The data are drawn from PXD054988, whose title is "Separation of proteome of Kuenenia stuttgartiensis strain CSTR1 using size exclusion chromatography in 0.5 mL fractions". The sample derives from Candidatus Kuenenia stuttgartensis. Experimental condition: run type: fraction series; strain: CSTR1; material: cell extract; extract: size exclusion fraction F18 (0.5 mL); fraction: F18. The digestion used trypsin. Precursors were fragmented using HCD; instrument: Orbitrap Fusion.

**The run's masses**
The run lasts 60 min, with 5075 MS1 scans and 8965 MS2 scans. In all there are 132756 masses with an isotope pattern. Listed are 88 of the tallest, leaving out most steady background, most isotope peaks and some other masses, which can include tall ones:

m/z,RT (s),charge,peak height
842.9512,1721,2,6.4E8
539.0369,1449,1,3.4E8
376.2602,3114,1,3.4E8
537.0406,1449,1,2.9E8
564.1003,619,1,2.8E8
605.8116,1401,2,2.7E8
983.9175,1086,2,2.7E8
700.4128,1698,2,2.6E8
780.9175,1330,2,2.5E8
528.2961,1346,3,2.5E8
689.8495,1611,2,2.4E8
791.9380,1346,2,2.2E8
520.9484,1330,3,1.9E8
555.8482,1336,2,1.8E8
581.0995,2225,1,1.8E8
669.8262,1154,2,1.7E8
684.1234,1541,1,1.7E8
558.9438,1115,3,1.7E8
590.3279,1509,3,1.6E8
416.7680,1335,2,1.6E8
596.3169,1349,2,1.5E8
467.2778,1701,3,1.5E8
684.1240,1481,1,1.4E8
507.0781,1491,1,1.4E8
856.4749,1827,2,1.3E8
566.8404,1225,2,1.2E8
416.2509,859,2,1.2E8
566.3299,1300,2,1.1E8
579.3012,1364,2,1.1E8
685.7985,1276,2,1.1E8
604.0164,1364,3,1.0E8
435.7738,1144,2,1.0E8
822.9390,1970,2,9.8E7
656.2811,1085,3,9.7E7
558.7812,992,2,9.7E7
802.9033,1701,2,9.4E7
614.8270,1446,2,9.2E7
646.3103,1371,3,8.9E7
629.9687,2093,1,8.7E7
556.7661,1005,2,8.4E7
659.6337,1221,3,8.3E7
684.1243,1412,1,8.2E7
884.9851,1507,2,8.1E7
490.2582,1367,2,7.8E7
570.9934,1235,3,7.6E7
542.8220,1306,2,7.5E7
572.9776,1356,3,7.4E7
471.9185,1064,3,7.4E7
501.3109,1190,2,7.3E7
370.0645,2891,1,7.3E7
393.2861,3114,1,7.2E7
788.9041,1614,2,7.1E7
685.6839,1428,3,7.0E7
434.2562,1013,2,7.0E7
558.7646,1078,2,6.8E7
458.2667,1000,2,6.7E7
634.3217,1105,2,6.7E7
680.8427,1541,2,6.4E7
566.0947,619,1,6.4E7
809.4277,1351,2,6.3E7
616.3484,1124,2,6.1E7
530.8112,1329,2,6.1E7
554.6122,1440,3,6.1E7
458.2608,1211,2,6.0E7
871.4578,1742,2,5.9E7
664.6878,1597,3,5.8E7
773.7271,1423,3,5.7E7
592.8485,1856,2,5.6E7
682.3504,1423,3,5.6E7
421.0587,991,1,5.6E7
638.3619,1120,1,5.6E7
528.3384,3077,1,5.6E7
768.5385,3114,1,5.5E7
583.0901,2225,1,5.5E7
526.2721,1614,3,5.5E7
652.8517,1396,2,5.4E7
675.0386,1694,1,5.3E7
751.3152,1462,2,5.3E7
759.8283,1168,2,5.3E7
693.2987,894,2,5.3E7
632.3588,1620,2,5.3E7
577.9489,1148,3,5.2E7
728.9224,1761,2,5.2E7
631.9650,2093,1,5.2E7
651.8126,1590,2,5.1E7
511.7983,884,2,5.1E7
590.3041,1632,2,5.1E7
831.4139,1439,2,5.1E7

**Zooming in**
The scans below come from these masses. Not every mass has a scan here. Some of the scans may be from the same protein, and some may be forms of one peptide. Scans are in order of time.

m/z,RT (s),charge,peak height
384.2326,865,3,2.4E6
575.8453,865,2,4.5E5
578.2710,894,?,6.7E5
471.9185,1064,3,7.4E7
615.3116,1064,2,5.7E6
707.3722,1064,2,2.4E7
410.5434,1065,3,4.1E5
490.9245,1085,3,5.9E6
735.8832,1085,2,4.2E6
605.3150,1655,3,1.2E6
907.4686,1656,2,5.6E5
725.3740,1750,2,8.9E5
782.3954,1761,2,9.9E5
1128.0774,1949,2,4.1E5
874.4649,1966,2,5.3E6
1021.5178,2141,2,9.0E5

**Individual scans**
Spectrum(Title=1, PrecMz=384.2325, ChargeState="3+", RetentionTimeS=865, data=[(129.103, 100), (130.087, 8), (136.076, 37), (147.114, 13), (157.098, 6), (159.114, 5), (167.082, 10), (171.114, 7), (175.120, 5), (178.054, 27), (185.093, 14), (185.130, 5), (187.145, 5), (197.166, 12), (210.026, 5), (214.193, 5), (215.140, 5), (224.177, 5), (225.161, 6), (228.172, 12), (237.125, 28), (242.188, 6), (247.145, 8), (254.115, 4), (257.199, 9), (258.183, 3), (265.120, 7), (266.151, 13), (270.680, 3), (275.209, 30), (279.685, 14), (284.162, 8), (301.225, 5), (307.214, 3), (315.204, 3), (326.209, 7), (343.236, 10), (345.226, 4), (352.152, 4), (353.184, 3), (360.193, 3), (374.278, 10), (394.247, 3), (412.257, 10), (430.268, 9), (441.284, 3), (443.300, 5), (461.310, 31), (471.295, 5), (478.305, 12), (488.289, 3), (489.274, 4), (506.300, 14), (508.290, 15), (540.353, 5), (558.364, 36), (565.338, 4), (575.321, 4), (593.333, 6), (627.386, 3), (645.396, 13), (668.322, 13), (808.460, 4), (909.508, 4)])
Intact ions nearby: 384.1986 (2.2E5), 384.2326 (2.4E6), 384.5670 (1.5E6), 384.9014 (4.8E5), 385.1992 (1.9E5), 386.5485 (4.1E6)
Fragment assignments: 147.11 = y_1 +K; 275.21 = y_2 +K; 374.28 = y_3 +V; 461.31 = y_4 +S; 558.36 = y_5 +P; 279.69 = y_5^2+; 645.40 = y_6 +S; 808.46 = y_7 +Y; 909.51 = y_8 +T; 242.19 = b_2 +KI; 343.24 = b_3 +T; 506.30 = b_4 +Y; 593.33 = b_5 +S; 129.10 = y_1-H2O; 130.09 = y_1-NH3; 257.20 = y_2-H2O; 258.18 = y_2-NH3; 443.30 = y_4-H2O; 540.35 = y_5-H2O; 270.68 = y_5-H2O^2+; 627.39 = y_6-H2O; 224.18 = b_2-H2O; 225.16 = b_2-NH3; 326.21 = b_3-NH3; 488.29 = b_4-H2O; 489.27 = b_4-NH3; 575.32 = b_5-H2O; 214.19 = a_2; 478.31 = a_4; 565.34 = a_5; 157.10 = int. SP-CO; 167.08 = int. SP-H2O; 185.09 = int. SP; 187.15 = int. IT-CO; 215.14 = int. IT; 228.17 = int. VK; 237.13 = int. TY-CO; 265.12 = int. TY; 266.15 = int. PSV-H2O; 284.16 = int. PSV; 315.20 = int. SVK; 352.15 = int. TYS; 412.26 = int. PSVK; 136.08 = imm(Y)
Rank 1: KITYSPSVKK
Posterior probability: 0.99
Source protein: Hemerythrin HHE cation binding domain protein (KsCSTR_40340, Q1Q7N9, Kuenenia stuttgartiensis)

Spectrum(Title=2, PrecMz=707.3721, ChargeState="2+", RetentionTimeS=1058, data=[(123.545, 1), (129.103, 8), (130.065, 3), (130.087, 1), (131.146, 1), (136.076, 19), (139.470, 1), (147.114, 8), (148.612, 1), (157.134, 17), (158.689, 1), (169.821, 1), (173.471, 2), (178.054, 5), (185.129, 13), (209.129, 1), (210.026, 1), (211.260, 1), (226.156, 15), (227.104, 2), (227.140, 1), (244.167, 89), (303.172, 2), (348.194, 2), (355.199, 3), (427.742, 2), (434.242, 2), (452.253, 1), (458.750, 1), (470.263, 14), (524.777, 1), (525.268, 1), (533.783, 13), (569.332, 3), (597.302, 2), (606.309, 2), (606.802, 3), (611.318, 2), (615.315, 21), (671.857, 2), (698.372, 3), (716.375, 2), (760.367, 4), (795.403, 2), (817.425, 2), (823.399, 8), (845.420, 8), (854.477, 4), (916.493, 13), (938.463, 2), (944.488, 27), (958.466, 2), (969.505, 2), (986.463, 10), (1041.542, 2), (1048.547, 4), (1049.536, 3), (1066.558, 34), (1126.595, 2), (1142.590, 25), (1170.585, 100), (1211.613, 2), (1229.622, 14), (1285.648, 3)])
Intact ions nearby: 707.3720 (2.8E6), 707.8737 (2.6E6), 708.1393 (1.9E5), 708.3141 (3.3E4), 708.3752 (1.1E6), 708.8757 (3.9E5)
Fragment assignments: 147.11 = y_1 +K; 244.17 = y_2 +P; 470.26 = y_4 +PE; 569.33 = y_5 +V; 698.37 = y_6 +E; 854.48 = y_7 +R; 427.74 = y_7^2+; 969.51 = y_8 +D; 1066.56 = y_9 +P; 533.78 = y_9^2+; 1229.62 = y_10 +Y; 615.32 = y_10^2+; 671.86 = y_11^2+ +I; 185.13 = b_2 +AI; 348.19 = b_3 +Y; 716.38 = b_6 +PDR; 845.42 = b_7 +E; 944.49 = b_8 +V; 1041.54 = b_9 +P; 1170.59 = b_10 +E; 129.10 = y_1-H2O; 130.09 = y_1-NH3; 226.16 = y_2-H2O; 227.14 = y_2-NH3; 355.20 = y_3-H2O; 452.25 = y_4-H2O; 1048.55 = y_9-H2O; 1049.54 = y_9-NH3; 524.78 = y_9-H2O^2+; 525.27 = y_9-NH3^2+; 1211.61 = y_10-H2O; 606.31 = y_10-H2O^2+; 606.80 = y_10-NH3^2+; 157.13 = a_2; 817.43 = a_7; 916.49 = a_8; 1142.59 = a_10; 227.10 = int. PE; 597.30 = int. PDREV; 136.08 = imm(Y)
Rank 1: AIYPDREVPEPK
Posterior probability: 0.99
Source protein: Hemerythrin HHE cation binding domain protein (KsCSTR_40340, Q1Q7N9, Kuenenia stuttgartiensis)

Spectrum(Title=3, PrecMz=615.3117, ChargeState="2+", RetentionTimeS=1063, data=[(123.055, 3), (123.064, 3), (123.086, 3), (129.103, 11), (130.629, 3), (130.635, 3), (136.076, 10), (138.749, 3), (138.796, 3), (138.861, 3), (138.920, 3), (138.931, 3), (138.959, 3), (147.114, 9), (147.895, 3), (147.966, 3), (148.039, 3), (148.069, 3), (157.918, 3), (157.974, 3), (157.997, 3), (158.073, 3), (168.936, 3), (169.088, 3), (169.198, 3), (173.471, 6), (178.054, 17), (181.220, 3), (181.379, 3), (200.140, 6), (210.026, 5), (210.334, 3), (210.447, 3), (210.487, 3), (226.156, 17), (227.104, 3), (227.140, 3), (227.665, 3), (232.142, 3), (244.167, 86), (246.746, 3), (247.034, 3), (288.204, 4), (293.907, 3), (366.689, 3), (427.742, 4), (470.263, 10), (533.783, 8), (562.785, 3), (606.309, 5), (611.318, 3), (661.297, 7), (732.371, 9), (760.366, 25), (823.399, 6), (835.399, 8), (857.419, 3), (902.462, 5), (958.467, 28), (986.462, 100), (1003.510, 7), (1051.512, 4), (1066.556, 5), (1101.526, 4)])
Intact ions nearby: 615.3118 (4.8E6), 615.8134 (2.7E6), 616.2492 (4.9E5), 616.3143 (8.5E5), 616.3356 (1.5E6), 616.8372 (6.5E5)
Relative to scan 2, the neutral mass is about 184.12 Da lighter. The two peak together, so the shorter may have broken off the longer in the ion source. The peaks in common include that scan's y_1, y_2, y_4, y_7^2+, y_9 and y_9^2+. Moved by the same mass: scan 2's b_7 to 661.30 (b_5 here), b_8 to 760.37 (b_6 here), b_9 to 857.42 (b_7 here), b_10 to 986.46 (b_8 here).
Fragment assignments: 147.11 = y_1 +K; 244.17 = y_2 +P; 470.26 = y_4 +PE; 427.74 = y_7^2+ +REV; 1066.56 = y_9 +PD; 533.78 = y_9^2+; 661.30 = b_5; 760.37 = b_6 +V; 857.42 = b_7 +P; 986.46 = b_8 +E; 129.10 = y_1-H2O; 226.16 = y_2-H2O; 227.14 = y_2-NH3; 732.37 = a_6; 958.47 = a_8; 606.31 = parent-H2O^2+; 227.10 = int. PE; 136.08 = imm(Y)
Rank 1: YPDREVPEPK
Posterior probability: 0.99
Source protein: Hemerythrin HHE cation binding domain protein (KsCSTR_40340, Q1Q7N9, Kuenenia stuttgartiensis)

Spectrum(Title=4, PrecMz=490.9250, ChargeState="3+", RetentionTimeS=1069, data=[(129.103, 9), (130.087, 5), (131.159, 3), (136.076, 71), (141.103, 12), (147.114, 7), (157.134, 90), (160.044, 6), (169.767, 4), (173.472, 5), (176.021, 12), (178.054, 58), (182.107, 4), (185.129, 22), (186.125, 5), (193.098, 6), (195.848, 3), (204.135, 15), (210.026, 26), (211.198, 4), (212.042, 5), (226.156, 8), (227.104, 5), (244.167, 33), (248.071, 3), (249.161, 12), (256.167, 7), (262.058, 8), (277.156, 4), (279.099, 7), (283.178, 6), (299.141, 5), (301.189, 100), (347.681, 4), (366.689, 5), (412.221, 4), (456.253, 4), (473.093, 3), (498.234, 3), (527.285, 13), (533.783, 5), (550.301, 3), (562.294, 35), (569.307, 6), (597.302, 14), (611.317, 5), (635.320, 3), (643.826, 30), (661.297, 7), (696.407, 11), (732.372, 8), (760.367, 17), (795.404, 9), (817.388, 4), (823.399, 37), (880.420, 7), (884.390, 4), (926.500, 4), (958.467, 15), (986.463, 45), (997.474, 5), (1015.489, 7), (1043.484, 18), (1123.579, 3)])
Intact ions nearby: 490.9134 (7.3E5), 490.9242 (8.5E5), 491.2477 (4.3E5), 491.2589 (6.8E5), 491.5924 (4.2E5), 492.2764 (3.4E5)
Against scan 2, the neutral mass is about 57.02 Da heavier. The peaks in common include that scan's b_2, y_1 and y_2. Shifted by that mass, divided by the ion's charge: scan 2's y_4 to 527.29, y_7^2+ to 456.25, y_9 to 1123.58, y_9^2+ to 562.29, y_10^2+ to 643.83.
Fragment assignments: 147.11 = y_1 +K; 244.17 = y_2 +P; 527.29 = y_4 +PE(+57.02); 456.25 = y_7^2+ +REV; 1123.58 = y_9 +PD; 562.29 = y_9^2+; 643.83 = y_10^2+ +Y; 185.13 = b_2 +AI; 129.10 = y_1-H2O; 130.09 = y_1-NH3; 226.16 = y_2-H2O; 412.22 = y_3-H2O; 157.13 = a_2; 498.23 = int. PDRE; 597.30 = int. PDREV; 136.08 = imm(Y)
Rank 1: AIYPDREVPE(+57.02)PK
Posterior probability: 0.60
Other contenders: AIYPDREVPEPK(+57.02) - 0.05
Positional isomers that this scan does not fully resolve.
Source protein: Hemerythrin HHE cation binding domain protein (KsCSTR_40340, Q1Q7N9, Kuenenia stuttgartiensis), if the peptide is right

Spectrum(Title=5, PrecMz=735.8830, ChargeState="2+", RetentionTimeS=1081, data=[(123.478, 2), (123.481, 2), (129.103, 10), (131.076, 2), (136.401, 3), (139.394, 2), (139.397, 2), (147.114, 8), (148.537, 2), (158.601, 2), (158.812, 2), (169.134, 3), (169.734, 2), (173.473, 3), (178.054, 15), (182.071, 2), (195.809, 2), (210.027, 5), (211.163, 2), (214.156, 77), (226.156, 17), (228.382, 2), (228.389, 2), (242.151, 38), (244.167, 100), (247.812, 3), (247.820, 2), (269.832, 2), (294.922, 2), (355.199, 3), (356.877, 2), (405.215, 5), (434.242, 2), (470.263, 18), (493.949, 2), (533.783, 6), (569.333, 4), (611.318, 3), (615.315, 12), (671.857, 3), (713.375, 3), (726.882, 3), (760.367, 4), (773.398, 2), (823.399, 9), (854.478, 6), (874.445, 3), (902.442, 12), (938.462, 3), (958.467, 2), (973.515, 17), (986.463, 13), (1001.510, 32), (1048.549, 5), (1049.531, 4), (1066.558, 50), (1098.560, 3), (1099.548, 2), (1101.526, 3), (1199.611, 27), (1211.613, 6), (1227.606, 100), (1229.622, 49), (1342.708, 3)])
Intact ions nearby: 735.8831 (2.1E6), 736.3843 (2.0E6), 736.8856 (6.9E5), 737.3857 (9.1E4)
Compared with scan 2, this peptide measures about 57.02 Da heavier. Shared peaks include scan 2's y_4, y_5, y_7, y_9, y_9^2+, y_10, y_10^2+ and y_11^2+. Moved by the same mass: scan 2's b_2 to 242.15, b_3 to 405.22, b_6 to 773.40, b_7 to 902.44, b_8 to 1001.51.
Fragment assignments: 147.11 = y_1 +K; 244.17 = y_2 +P; 470.26 = y_4 +PE; 569.33 = y_5 +V; 854.48 = y_7 +RE; 1066.56 = y_9 +PD; 533.78 = y_9^2+; 1229.62 = y_10 +Y; 615.32 = y_10^2+; 1342.71 = y_11 +I; 671.86 = y_11^2+; 242.15 = b_2 +(+57.02)-AI; 405.22 = b_3 +Y; 773.40 = b_6 +PDR; 902.44 = b_7 +E; 1001.51 = b_8 +V; 1098.56 = b_9 +P; 1227.61 = b_10 +E; 129.10 = y_1-H2O; 226.16 = y_2-H2O; 355.20 = y_3-H2O; 1048.55 = y_9-H2O; 1049.53 = y_9-NH3; 1211.61 = y_10-H2O; 214.16 = a_2; 874.45 = a_7; 973.52 = a_8; 1199.61 = a_10; 726.88 = parent-H2O^2+
Rank 1: (+57.02)-AIYPDREVPEPK
Posterior probability: 0.80
Source protein: Hemerythrin HHE cation binding domain protein (KsCSTR_40340, Q1Q7N9, Kuenenia stuttgartiensis), if the peptide is right

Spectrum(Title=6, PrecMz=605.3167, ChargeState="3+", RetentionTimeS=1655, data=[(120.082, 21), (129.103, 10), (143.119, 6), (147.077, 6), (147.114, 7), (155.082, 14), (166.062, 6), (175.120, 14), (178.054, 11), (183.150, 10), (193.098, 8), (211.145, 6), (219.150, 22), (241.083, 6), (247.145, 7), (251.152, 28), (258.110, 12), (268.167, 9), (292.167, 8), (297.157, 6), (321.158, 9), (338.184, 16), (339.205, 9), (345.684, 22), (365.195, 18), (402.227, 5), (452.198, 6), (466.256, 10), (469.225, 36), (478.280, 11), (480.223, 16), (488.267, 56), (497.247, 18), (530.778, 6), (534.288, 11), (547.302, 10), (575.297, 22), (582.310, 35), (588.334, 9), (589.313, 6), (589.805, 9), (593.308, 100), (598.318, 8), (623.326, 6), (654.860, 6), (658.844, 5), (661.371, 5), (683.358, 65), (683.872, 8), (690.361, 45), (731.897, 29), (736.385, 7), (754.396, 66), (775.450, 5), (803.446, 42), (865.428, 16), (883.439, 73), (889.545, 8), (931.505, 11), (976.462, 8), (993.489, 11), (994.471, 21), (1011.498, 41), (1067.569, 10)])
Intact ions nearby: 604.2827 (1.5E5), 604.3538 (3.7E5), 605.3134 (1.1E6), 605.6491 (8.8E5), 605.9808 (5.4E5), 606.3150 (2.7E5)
Fragment assignments: 175.12 = y_1 +R; 338.18 = y_2 +Y; 469.23 = y_3 +M; 582.31 = y_4 +L; 683.36 = y_5 +T; 754.40 = y_6 +A; 883.44 = y_7 +E; 1011.50 = y_8 +Q; 251.15 = b_2 +IH; 365.20 = b_3 +N; 478.28 = b_4 +L; 593.31 = b_5 +D; 297.16 = b_5^2+; 690.36 = b_6 +P; 345.68 = b_6^2+; 803.45 = b_7 +L; 402.23 = b_7^2+; 931.51 = b_8 +Q; 466.26 = b_8^2+; 530.78 = b_9^2+ +E; 321.16 = y_2-NH3; 452.20 = y_3-NH3; 736.39 = y_6-H2O; 865.43 = y_7-H2O; 993.49 = y_8-H2O; 994.47 = y_8-NH3; 497.25 = y_8-H2O^2+; 575.30 = b_5-H2O; 775.45 = a_7; 183.15 = int. PL-CO; 211.15 = int. PL; 258.11 = int. QE; 339.21 = int. PLQ; 480.22 = int. HNLD
Rank 1: IHNLDPLQEATLMYR
Posterior probability: 0.99
Source protein: Hemerythrin HHE cation binding domain protein (KsCSTR_40340, Q1Q7N9, Kuenenia stuttgartiensis)

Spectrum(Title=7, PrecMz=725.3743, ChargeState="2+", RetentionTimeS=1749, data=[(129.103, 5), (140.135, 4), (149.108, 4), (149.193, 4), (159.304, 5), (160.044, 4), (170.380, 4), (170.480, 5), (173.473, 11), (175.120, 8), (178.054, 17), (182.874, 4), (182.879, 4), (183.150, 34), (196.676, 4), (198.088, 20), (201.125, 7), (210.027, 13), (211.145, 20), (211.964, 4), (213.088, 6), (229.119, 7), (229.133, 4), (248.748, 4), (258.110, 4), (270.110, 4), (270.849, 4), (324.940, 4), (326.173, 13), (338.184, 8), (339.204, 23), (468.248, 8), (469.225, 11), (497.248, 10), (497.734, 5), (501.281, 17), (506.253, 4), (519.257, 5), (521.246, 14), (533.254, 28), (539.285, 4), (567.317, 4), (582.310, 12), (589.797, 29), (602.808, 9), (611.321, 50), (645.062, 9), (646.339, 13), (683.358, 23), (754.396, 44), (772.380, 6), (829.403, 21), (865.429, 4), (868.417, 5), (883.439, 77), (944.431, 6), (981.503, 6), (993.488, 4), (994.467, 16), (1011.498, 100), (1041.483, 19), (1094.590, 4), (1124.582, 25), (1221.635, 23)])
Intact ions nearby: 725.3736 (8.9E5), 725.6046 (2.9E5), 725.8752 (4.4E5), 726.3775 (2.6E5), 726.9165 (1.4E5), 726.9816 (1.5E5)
Compared with scan 6, this peptide measures about 364.19 Da lighter. Shared peaks include scan 6's y_1, y_2, y_3, y_4, y_5, y_6, y_7 and y_8. Moved by the same mass: scan 6's b_5 to 229.12 (b_2 here), b_6 to 326.17 (b_3 here), b_8 to 567.32 (b_5 here).
Fragment assignments: 175.12 = y_1 +R; 338.18 = y_2 +Y; 469.23 = y_3 +M; 582.31 = y_4 +L; 683.36 = y_5 +T; 754.40 = y_6 +A; 883.44 = y_7 +E; 1011.50 = y_8 +Q; 506.25 = y_8^2+; 1124.58 = y_9 +L; 1221.64 = y_10 +P; 611.32 = y_10^2+; 229.12 = b_2 +LD; 326.17 = b_3 +P; 567.32 = b_5 +LQ; 865.43 = y_7-H2O; 993.49 = y_8-H2O; 994.47 = y_8-NH3; 497.25 = y_8-H2O^2+; 497.73 = y_8-NH3^2+; 602.81 = y_10-NH3^2+; 201.13 = a_2; 183.15 = int. PL-CO; 211.15 = int. PL; 213.09 = int. DP; 258.11 = int. QE; 339.20 = int. PLQ; 468.25 = int. PLQE; 539.29 = int. PLQEA
Rank 1: LDPLQEATLMYR
Posterior probability: 0.99
Source protein: Hemerythrin HHE cation binding domain protein (KsCSTR_40340, Q1Q7N9, Kuenenia stuttgartiensis)

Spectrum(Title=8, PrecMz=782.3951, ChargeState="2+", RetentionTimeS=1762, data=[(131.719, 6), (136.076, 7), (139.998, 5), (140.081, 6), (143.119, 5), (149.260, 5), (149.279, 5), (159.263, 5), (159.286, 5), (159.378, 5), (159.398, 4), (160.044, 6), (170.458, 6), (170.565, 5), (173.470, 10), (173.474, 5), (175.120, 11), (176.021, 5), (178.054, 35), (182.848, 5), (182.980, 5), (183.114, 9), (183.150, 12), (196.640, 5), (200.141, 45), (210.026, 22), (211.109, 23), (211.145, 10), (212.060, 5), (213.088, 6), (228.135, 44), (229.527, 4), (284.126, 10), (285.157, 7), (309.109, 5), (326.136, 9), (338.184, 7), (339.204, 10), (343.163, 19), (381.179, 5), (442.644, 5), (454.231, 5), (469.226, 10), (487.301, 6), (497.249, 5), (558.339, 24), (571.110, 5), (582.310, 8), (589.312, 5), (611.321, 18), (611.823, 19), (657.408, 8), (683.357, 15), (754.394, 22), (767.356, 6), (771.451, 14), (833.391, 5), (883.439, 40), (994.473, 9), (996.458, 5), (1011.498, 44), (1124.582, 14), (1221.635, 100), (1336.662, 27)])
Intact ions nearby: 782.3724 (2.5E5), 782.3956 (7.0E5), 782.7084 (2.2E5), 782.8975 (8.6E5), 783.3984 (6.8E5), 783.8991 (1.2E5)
Against scan 7, the neutral mass is about 114.04 Da heavier. Recurring here: scan 7's y_4, y_5, y_6, y_7, y_8, y_9, y_10 and y_10^2+. Shifted by that mass: that scan's b_2 to 343.16 (b_3 here).
Fragment assignments: 175.12 = y_1 +R; 338.18 = y_2 +Y; 469.23 = y_3 +M; 582.31 = y_4 +L; 683.36 = y_5 +T; 754.39 = y_6 +A; 883.44 = y_7 +E; 1011.50 = y_8 +Q; 1124.58 = y_9 +L; 1221.64 = y_10 +P; 611.32 = y_10^2+; 1336.66 = y_11 +D; 228.14 = b_2 +NL; 343.16 = b_3 +D; 994.47 = y_8-NH3; 497.25 = y_8-H2O^2+; 211.11 = b_2-NH3; 326.14 = b_3-NH3; 200.14 = a_2; 183.15 = int. PL-CO; 211.15 = int. PL; 213.09 = int. DP; 339.20 = int. PLQ; 454.23 = int. DPLQ; 136.08 = imm(Y); 611.82 = y_10^2+ iso1
Rank 1: NLDPLQEATLMYR
Posterior probability: 0.99
Source protein: Hemerythrin HHE cation binding domain protein (KsCSTR_40340, Q1Q7N9, Kuenenia stuttgartiensis)

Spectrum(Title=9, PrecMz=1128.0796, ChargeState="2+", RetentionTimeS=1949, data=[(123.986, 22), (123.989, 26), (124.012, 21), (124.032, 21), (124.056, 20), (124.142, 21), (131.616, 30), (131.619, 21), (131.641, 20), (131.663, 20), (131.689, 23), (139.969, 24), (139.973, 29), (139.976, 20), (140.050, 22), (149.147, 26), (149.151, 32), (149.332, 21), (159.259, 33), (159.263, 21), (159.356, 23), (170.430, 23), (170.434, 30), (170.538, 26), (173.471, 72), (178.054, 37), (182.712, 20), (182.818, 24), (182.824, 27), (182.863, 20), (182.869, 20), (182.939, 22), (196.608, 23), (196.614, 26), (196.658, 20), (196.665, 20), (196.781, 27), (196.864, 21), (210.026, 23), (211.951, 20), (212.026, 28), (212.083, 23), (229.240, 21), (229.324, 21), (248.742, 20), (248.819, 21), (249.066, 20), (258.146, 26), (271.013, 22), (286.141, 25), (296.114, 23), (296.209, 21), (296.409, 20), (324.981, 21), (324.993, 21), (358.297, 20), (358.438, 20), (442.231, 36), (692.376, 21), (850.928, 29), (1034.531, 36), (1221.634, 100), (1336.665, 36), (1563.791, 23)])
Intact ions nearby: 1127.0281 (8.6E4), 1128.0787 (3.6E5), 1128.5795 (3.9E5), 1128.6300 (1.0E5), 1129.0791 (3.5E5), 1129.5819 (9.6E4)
Fragment assignments: 1221.63 = y_10; 1336.67 = y_11 +D; 1563.79 = y_13 +NL; 850.93 = y_14^2+ +H; 286.14 = b_2 +(+57.02)-DI; 442.23 = b_4 +VG; 692.38 = b_6 +IH; 1034.53 = b_9 +NLD; 258.15 = a_2
Rank 1: (+57.02)-DIVGIHNLDPLQEATLMYR
Posterior probability: 0.25
Other contenders: D(+57.02)IVGIHNLDPLQEATLMYR - 0.10
Positional isomers that this scan does not fully resolve.
Source protein: Hemerythrin HHE cation binding domain protein (KsCSTR_40340, Q1Q7N9, Kuenenia stuttgartiensis), if the peptide is right

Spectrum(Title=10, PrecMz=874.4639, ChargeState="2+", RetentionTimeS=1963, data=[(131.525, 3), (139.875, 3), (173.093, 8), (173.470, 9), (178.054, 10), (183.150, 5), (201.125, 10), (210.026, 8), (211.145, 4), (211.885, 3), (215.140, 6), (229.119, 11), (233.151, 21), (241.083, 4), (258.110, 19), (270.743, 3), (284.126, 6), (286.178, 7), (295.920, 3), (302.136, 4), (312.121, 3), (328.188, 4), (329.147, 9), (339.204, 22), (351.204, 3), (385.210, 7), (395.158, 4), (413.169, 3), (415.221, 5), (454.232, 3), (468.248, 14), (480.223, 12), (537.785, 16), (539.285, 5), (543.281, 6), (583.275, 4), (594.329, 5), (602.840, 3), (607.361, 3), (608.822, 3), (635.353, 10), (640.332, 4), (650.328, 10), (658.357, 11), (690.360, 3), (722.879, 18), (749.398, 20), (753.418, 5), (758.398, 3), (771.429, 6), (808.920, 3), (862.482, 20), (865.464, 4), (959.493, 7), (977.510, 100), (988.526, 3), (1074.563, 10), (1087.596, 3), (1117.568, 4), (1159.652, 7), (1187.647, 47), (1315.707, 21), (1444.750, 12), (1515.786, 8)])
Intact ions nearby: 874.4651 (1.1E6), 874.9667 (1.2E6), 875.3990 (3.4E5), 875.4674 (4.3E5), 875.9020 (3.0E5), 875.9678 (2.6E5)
Fragment assignments: 233.15 = y_2 +TL; 771.43 = y_7; 229.12 = b_2 +DI; 328.19 = b_3 +V; 385.21 = b_4 +G; 635.35 = b_6 +IH; 749.40 = b_7 +N; 862.48 = b_8 +L; 977.51 = b_9 +D; 1074.56 = b_10 +P; 537.79 = b_10^2+; 1187.65 = b_11 +L; 594.33 = b_11^2+; 1315.71 = b_12 +Q; 658.36 = b_12^2+; 1444.75 = b_13 +E; 722.88 = b_13^2+; 1515.79 = b_14 +A; 758.40 = b_14^2+; 808.92 = b_15^2+ +T; 215.14 = y_2-H2O; 286.18 = y_3-H2O; 415.22 = y_4-H2O; 543.28 = y_5-H2O; 753.42 = y_7-H2O; 959.49 = b_9-H2O; 201.13 = a_2; 607.36 = a_6; 1159.65 = a_11; 865.46 = parent-H2O^2+; 173.09 = int. AT; 183.15 = int. PL-CO; 211.15 = int. PL; 258.11 = int. QE; 284.13 = int. EAT-H2O; 302.14 = int. EAT; 329.15 = int. QEA; 339.20 = int. PLQ; 454.23 = int. DPLQ; 468.25 = int. PLQE; 480.22 = int. HNLD; 539.29 = int. PLQEA; 640.33 = int. PLQEAT
Rank 1: DIVGIHNLDPLQEATL
Posterior probability: 0.99
Source protein: Hemerythrin HHE cation binding domain protein (KsCSTR_40340, Q1Q7N9, Kuenenia stuttgartiensis)

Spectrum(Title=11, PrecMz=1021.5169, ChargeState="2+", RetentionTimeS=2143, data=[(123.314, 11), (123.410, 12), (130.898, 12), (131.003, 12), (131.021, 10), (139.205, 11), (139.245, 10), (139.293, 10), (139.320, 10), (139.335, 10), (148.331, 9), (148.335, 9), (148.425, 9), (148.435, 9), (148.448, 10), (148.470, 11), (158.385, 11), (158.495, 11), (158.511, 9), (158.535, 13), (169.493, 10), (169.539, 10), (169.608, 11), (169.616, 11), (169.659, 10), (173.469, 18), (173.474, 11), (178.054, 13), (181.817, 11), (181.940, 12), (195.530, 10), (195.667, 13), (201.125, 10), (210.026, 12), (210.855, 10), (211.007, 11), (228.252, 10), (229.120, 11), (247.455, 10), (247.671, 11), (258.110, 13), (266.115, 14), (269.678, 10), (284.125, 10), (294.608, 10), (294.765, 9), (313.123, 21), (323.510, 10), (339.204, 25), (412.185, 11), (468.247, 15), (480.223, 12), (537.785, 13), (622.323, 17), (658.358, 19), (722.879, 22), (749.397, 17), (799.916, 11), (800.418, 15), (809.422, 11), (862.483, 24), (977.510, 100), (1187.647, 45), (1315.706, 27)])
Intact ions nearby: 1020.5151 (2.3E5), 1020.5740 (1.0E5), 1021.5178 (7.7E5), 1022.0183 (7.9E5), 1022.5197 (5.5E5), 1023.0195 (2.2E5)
Against scan 10, the neutral mass is about 294.11 Da heavier. Shared peaks include scan 10's b_7, b_8, b_9, b_10^2+, b_11, b_12, b_12^2+ and b_13^2+.
Fragment assignments: 313.12 = y_2 +MY; 229.12 = b_2 +DI; 749.40 = b_7; 862.48 = b_8 +L; 977.51 = b_9 +D; 537.79 = b_10^2+ +P; 1187.65 = b_11 +L; 1315.71 = b_12 +Q; 658.36 = b_12^2+; 722.88 = b_13^2+ +E; 799.92 = b_15-H2O^2+; 201.13 = a_2; 339.20 = int. PLQ; 468.25 = int. PLQE; 480.22 = int. HNLD; 800.42 = b_15-H2O^2+ iso1
Rank 1: DIVGIHNLDPLQEATLMY
Posterior probability: 0.99
Source protein: Hemerythrin HHE cation binding domain protein (KsCSTR_40340, Q1Q7N9, Kuenenia stuttgartiensis)

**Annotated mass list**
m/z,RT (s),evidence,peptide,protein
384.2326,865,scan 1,KITYSPSVKK,Hemerythrin HHE cation binding domain protein (Q1Q7N9)
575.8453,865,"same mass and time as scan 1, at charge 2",KITYSPSVKK,Hemerythrin HHE cation binding domain protein (Q1Q7N9)
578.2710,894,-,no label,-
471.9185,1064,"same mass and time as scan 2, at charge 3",AIYPDREVPEPK,Hemerythrin HHE cation binding domain protein (Q1Q7N9)
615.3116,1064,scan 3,YPDREVPEPK,Hemerythrin HHE cation binding domain protein (Q1Q7N9)
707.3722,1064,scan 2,AIYPDREVPEPK,Hemerythrin HHE cation binding domain protein (Q1Q7N9)
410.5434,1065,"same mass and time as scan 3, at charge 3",YPDREVPEPK,Hemerythrin HHE cation binding domain protein (Q1Q7N9)
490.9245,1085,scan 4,AIYPDREVPE(+57.02)PK (uncertain),"Hemerythrin HHE cation binding domain protein (Q1Q7N9), if the peptide is right"
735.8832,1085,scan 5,(+57.02)-AIYPDREVPEPK (uncertain),"Hemerythrin HHE cation binding domain protein (Q1Q7N9), if the peptide is right"
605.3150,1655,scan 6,IHNLDPLQEATLMYR,Hemerythrin HHE cation binding domain protein (Q1Q7N9)
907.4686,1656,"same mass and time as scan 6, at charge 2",IHNLDPLQEATLMYR,Hemerythrin HHE cation binding domain protein (Q1Q7N9)
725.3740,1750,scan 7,LDPLQEATLMYR,Hemerythrin HHE cation binding domain protein (Q1Q7N9)
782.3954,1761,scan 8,NLDPLQEATLMYR,Hemerythrin HHE cation binding domain protein (Q1Q7N9)
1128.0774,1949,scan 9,(+57.02)-DIVGIHNLDPLQEATLMYR (only a guess),"Hemerythrin HHE cation binding domain protein (Q1Q7N9), if the peptide is right"
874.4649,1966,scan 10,DIVGIHNLDPLQEATL,Hemerythrin HHE cation binding domain protein (Q1Q7N9)
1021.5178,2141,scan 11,DIVGIHNLDPLQEATLMY,Hemerythrin HHE cation binding domain protein (Q1Q7N9)

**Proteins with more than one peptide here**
- Scans 1, 2, 3, 6, 7, 8, 10 and 11: 8 peptides of Hemerythrin HHE cation binding domain protein (KsCSTR_40340, Q1Q7N9, Kuenenia stuttgartiensis). These scans cover residues 42-60, 64-75 and 86-95 of its 265 residues. Scans 4, 5 and 9 may belong here too.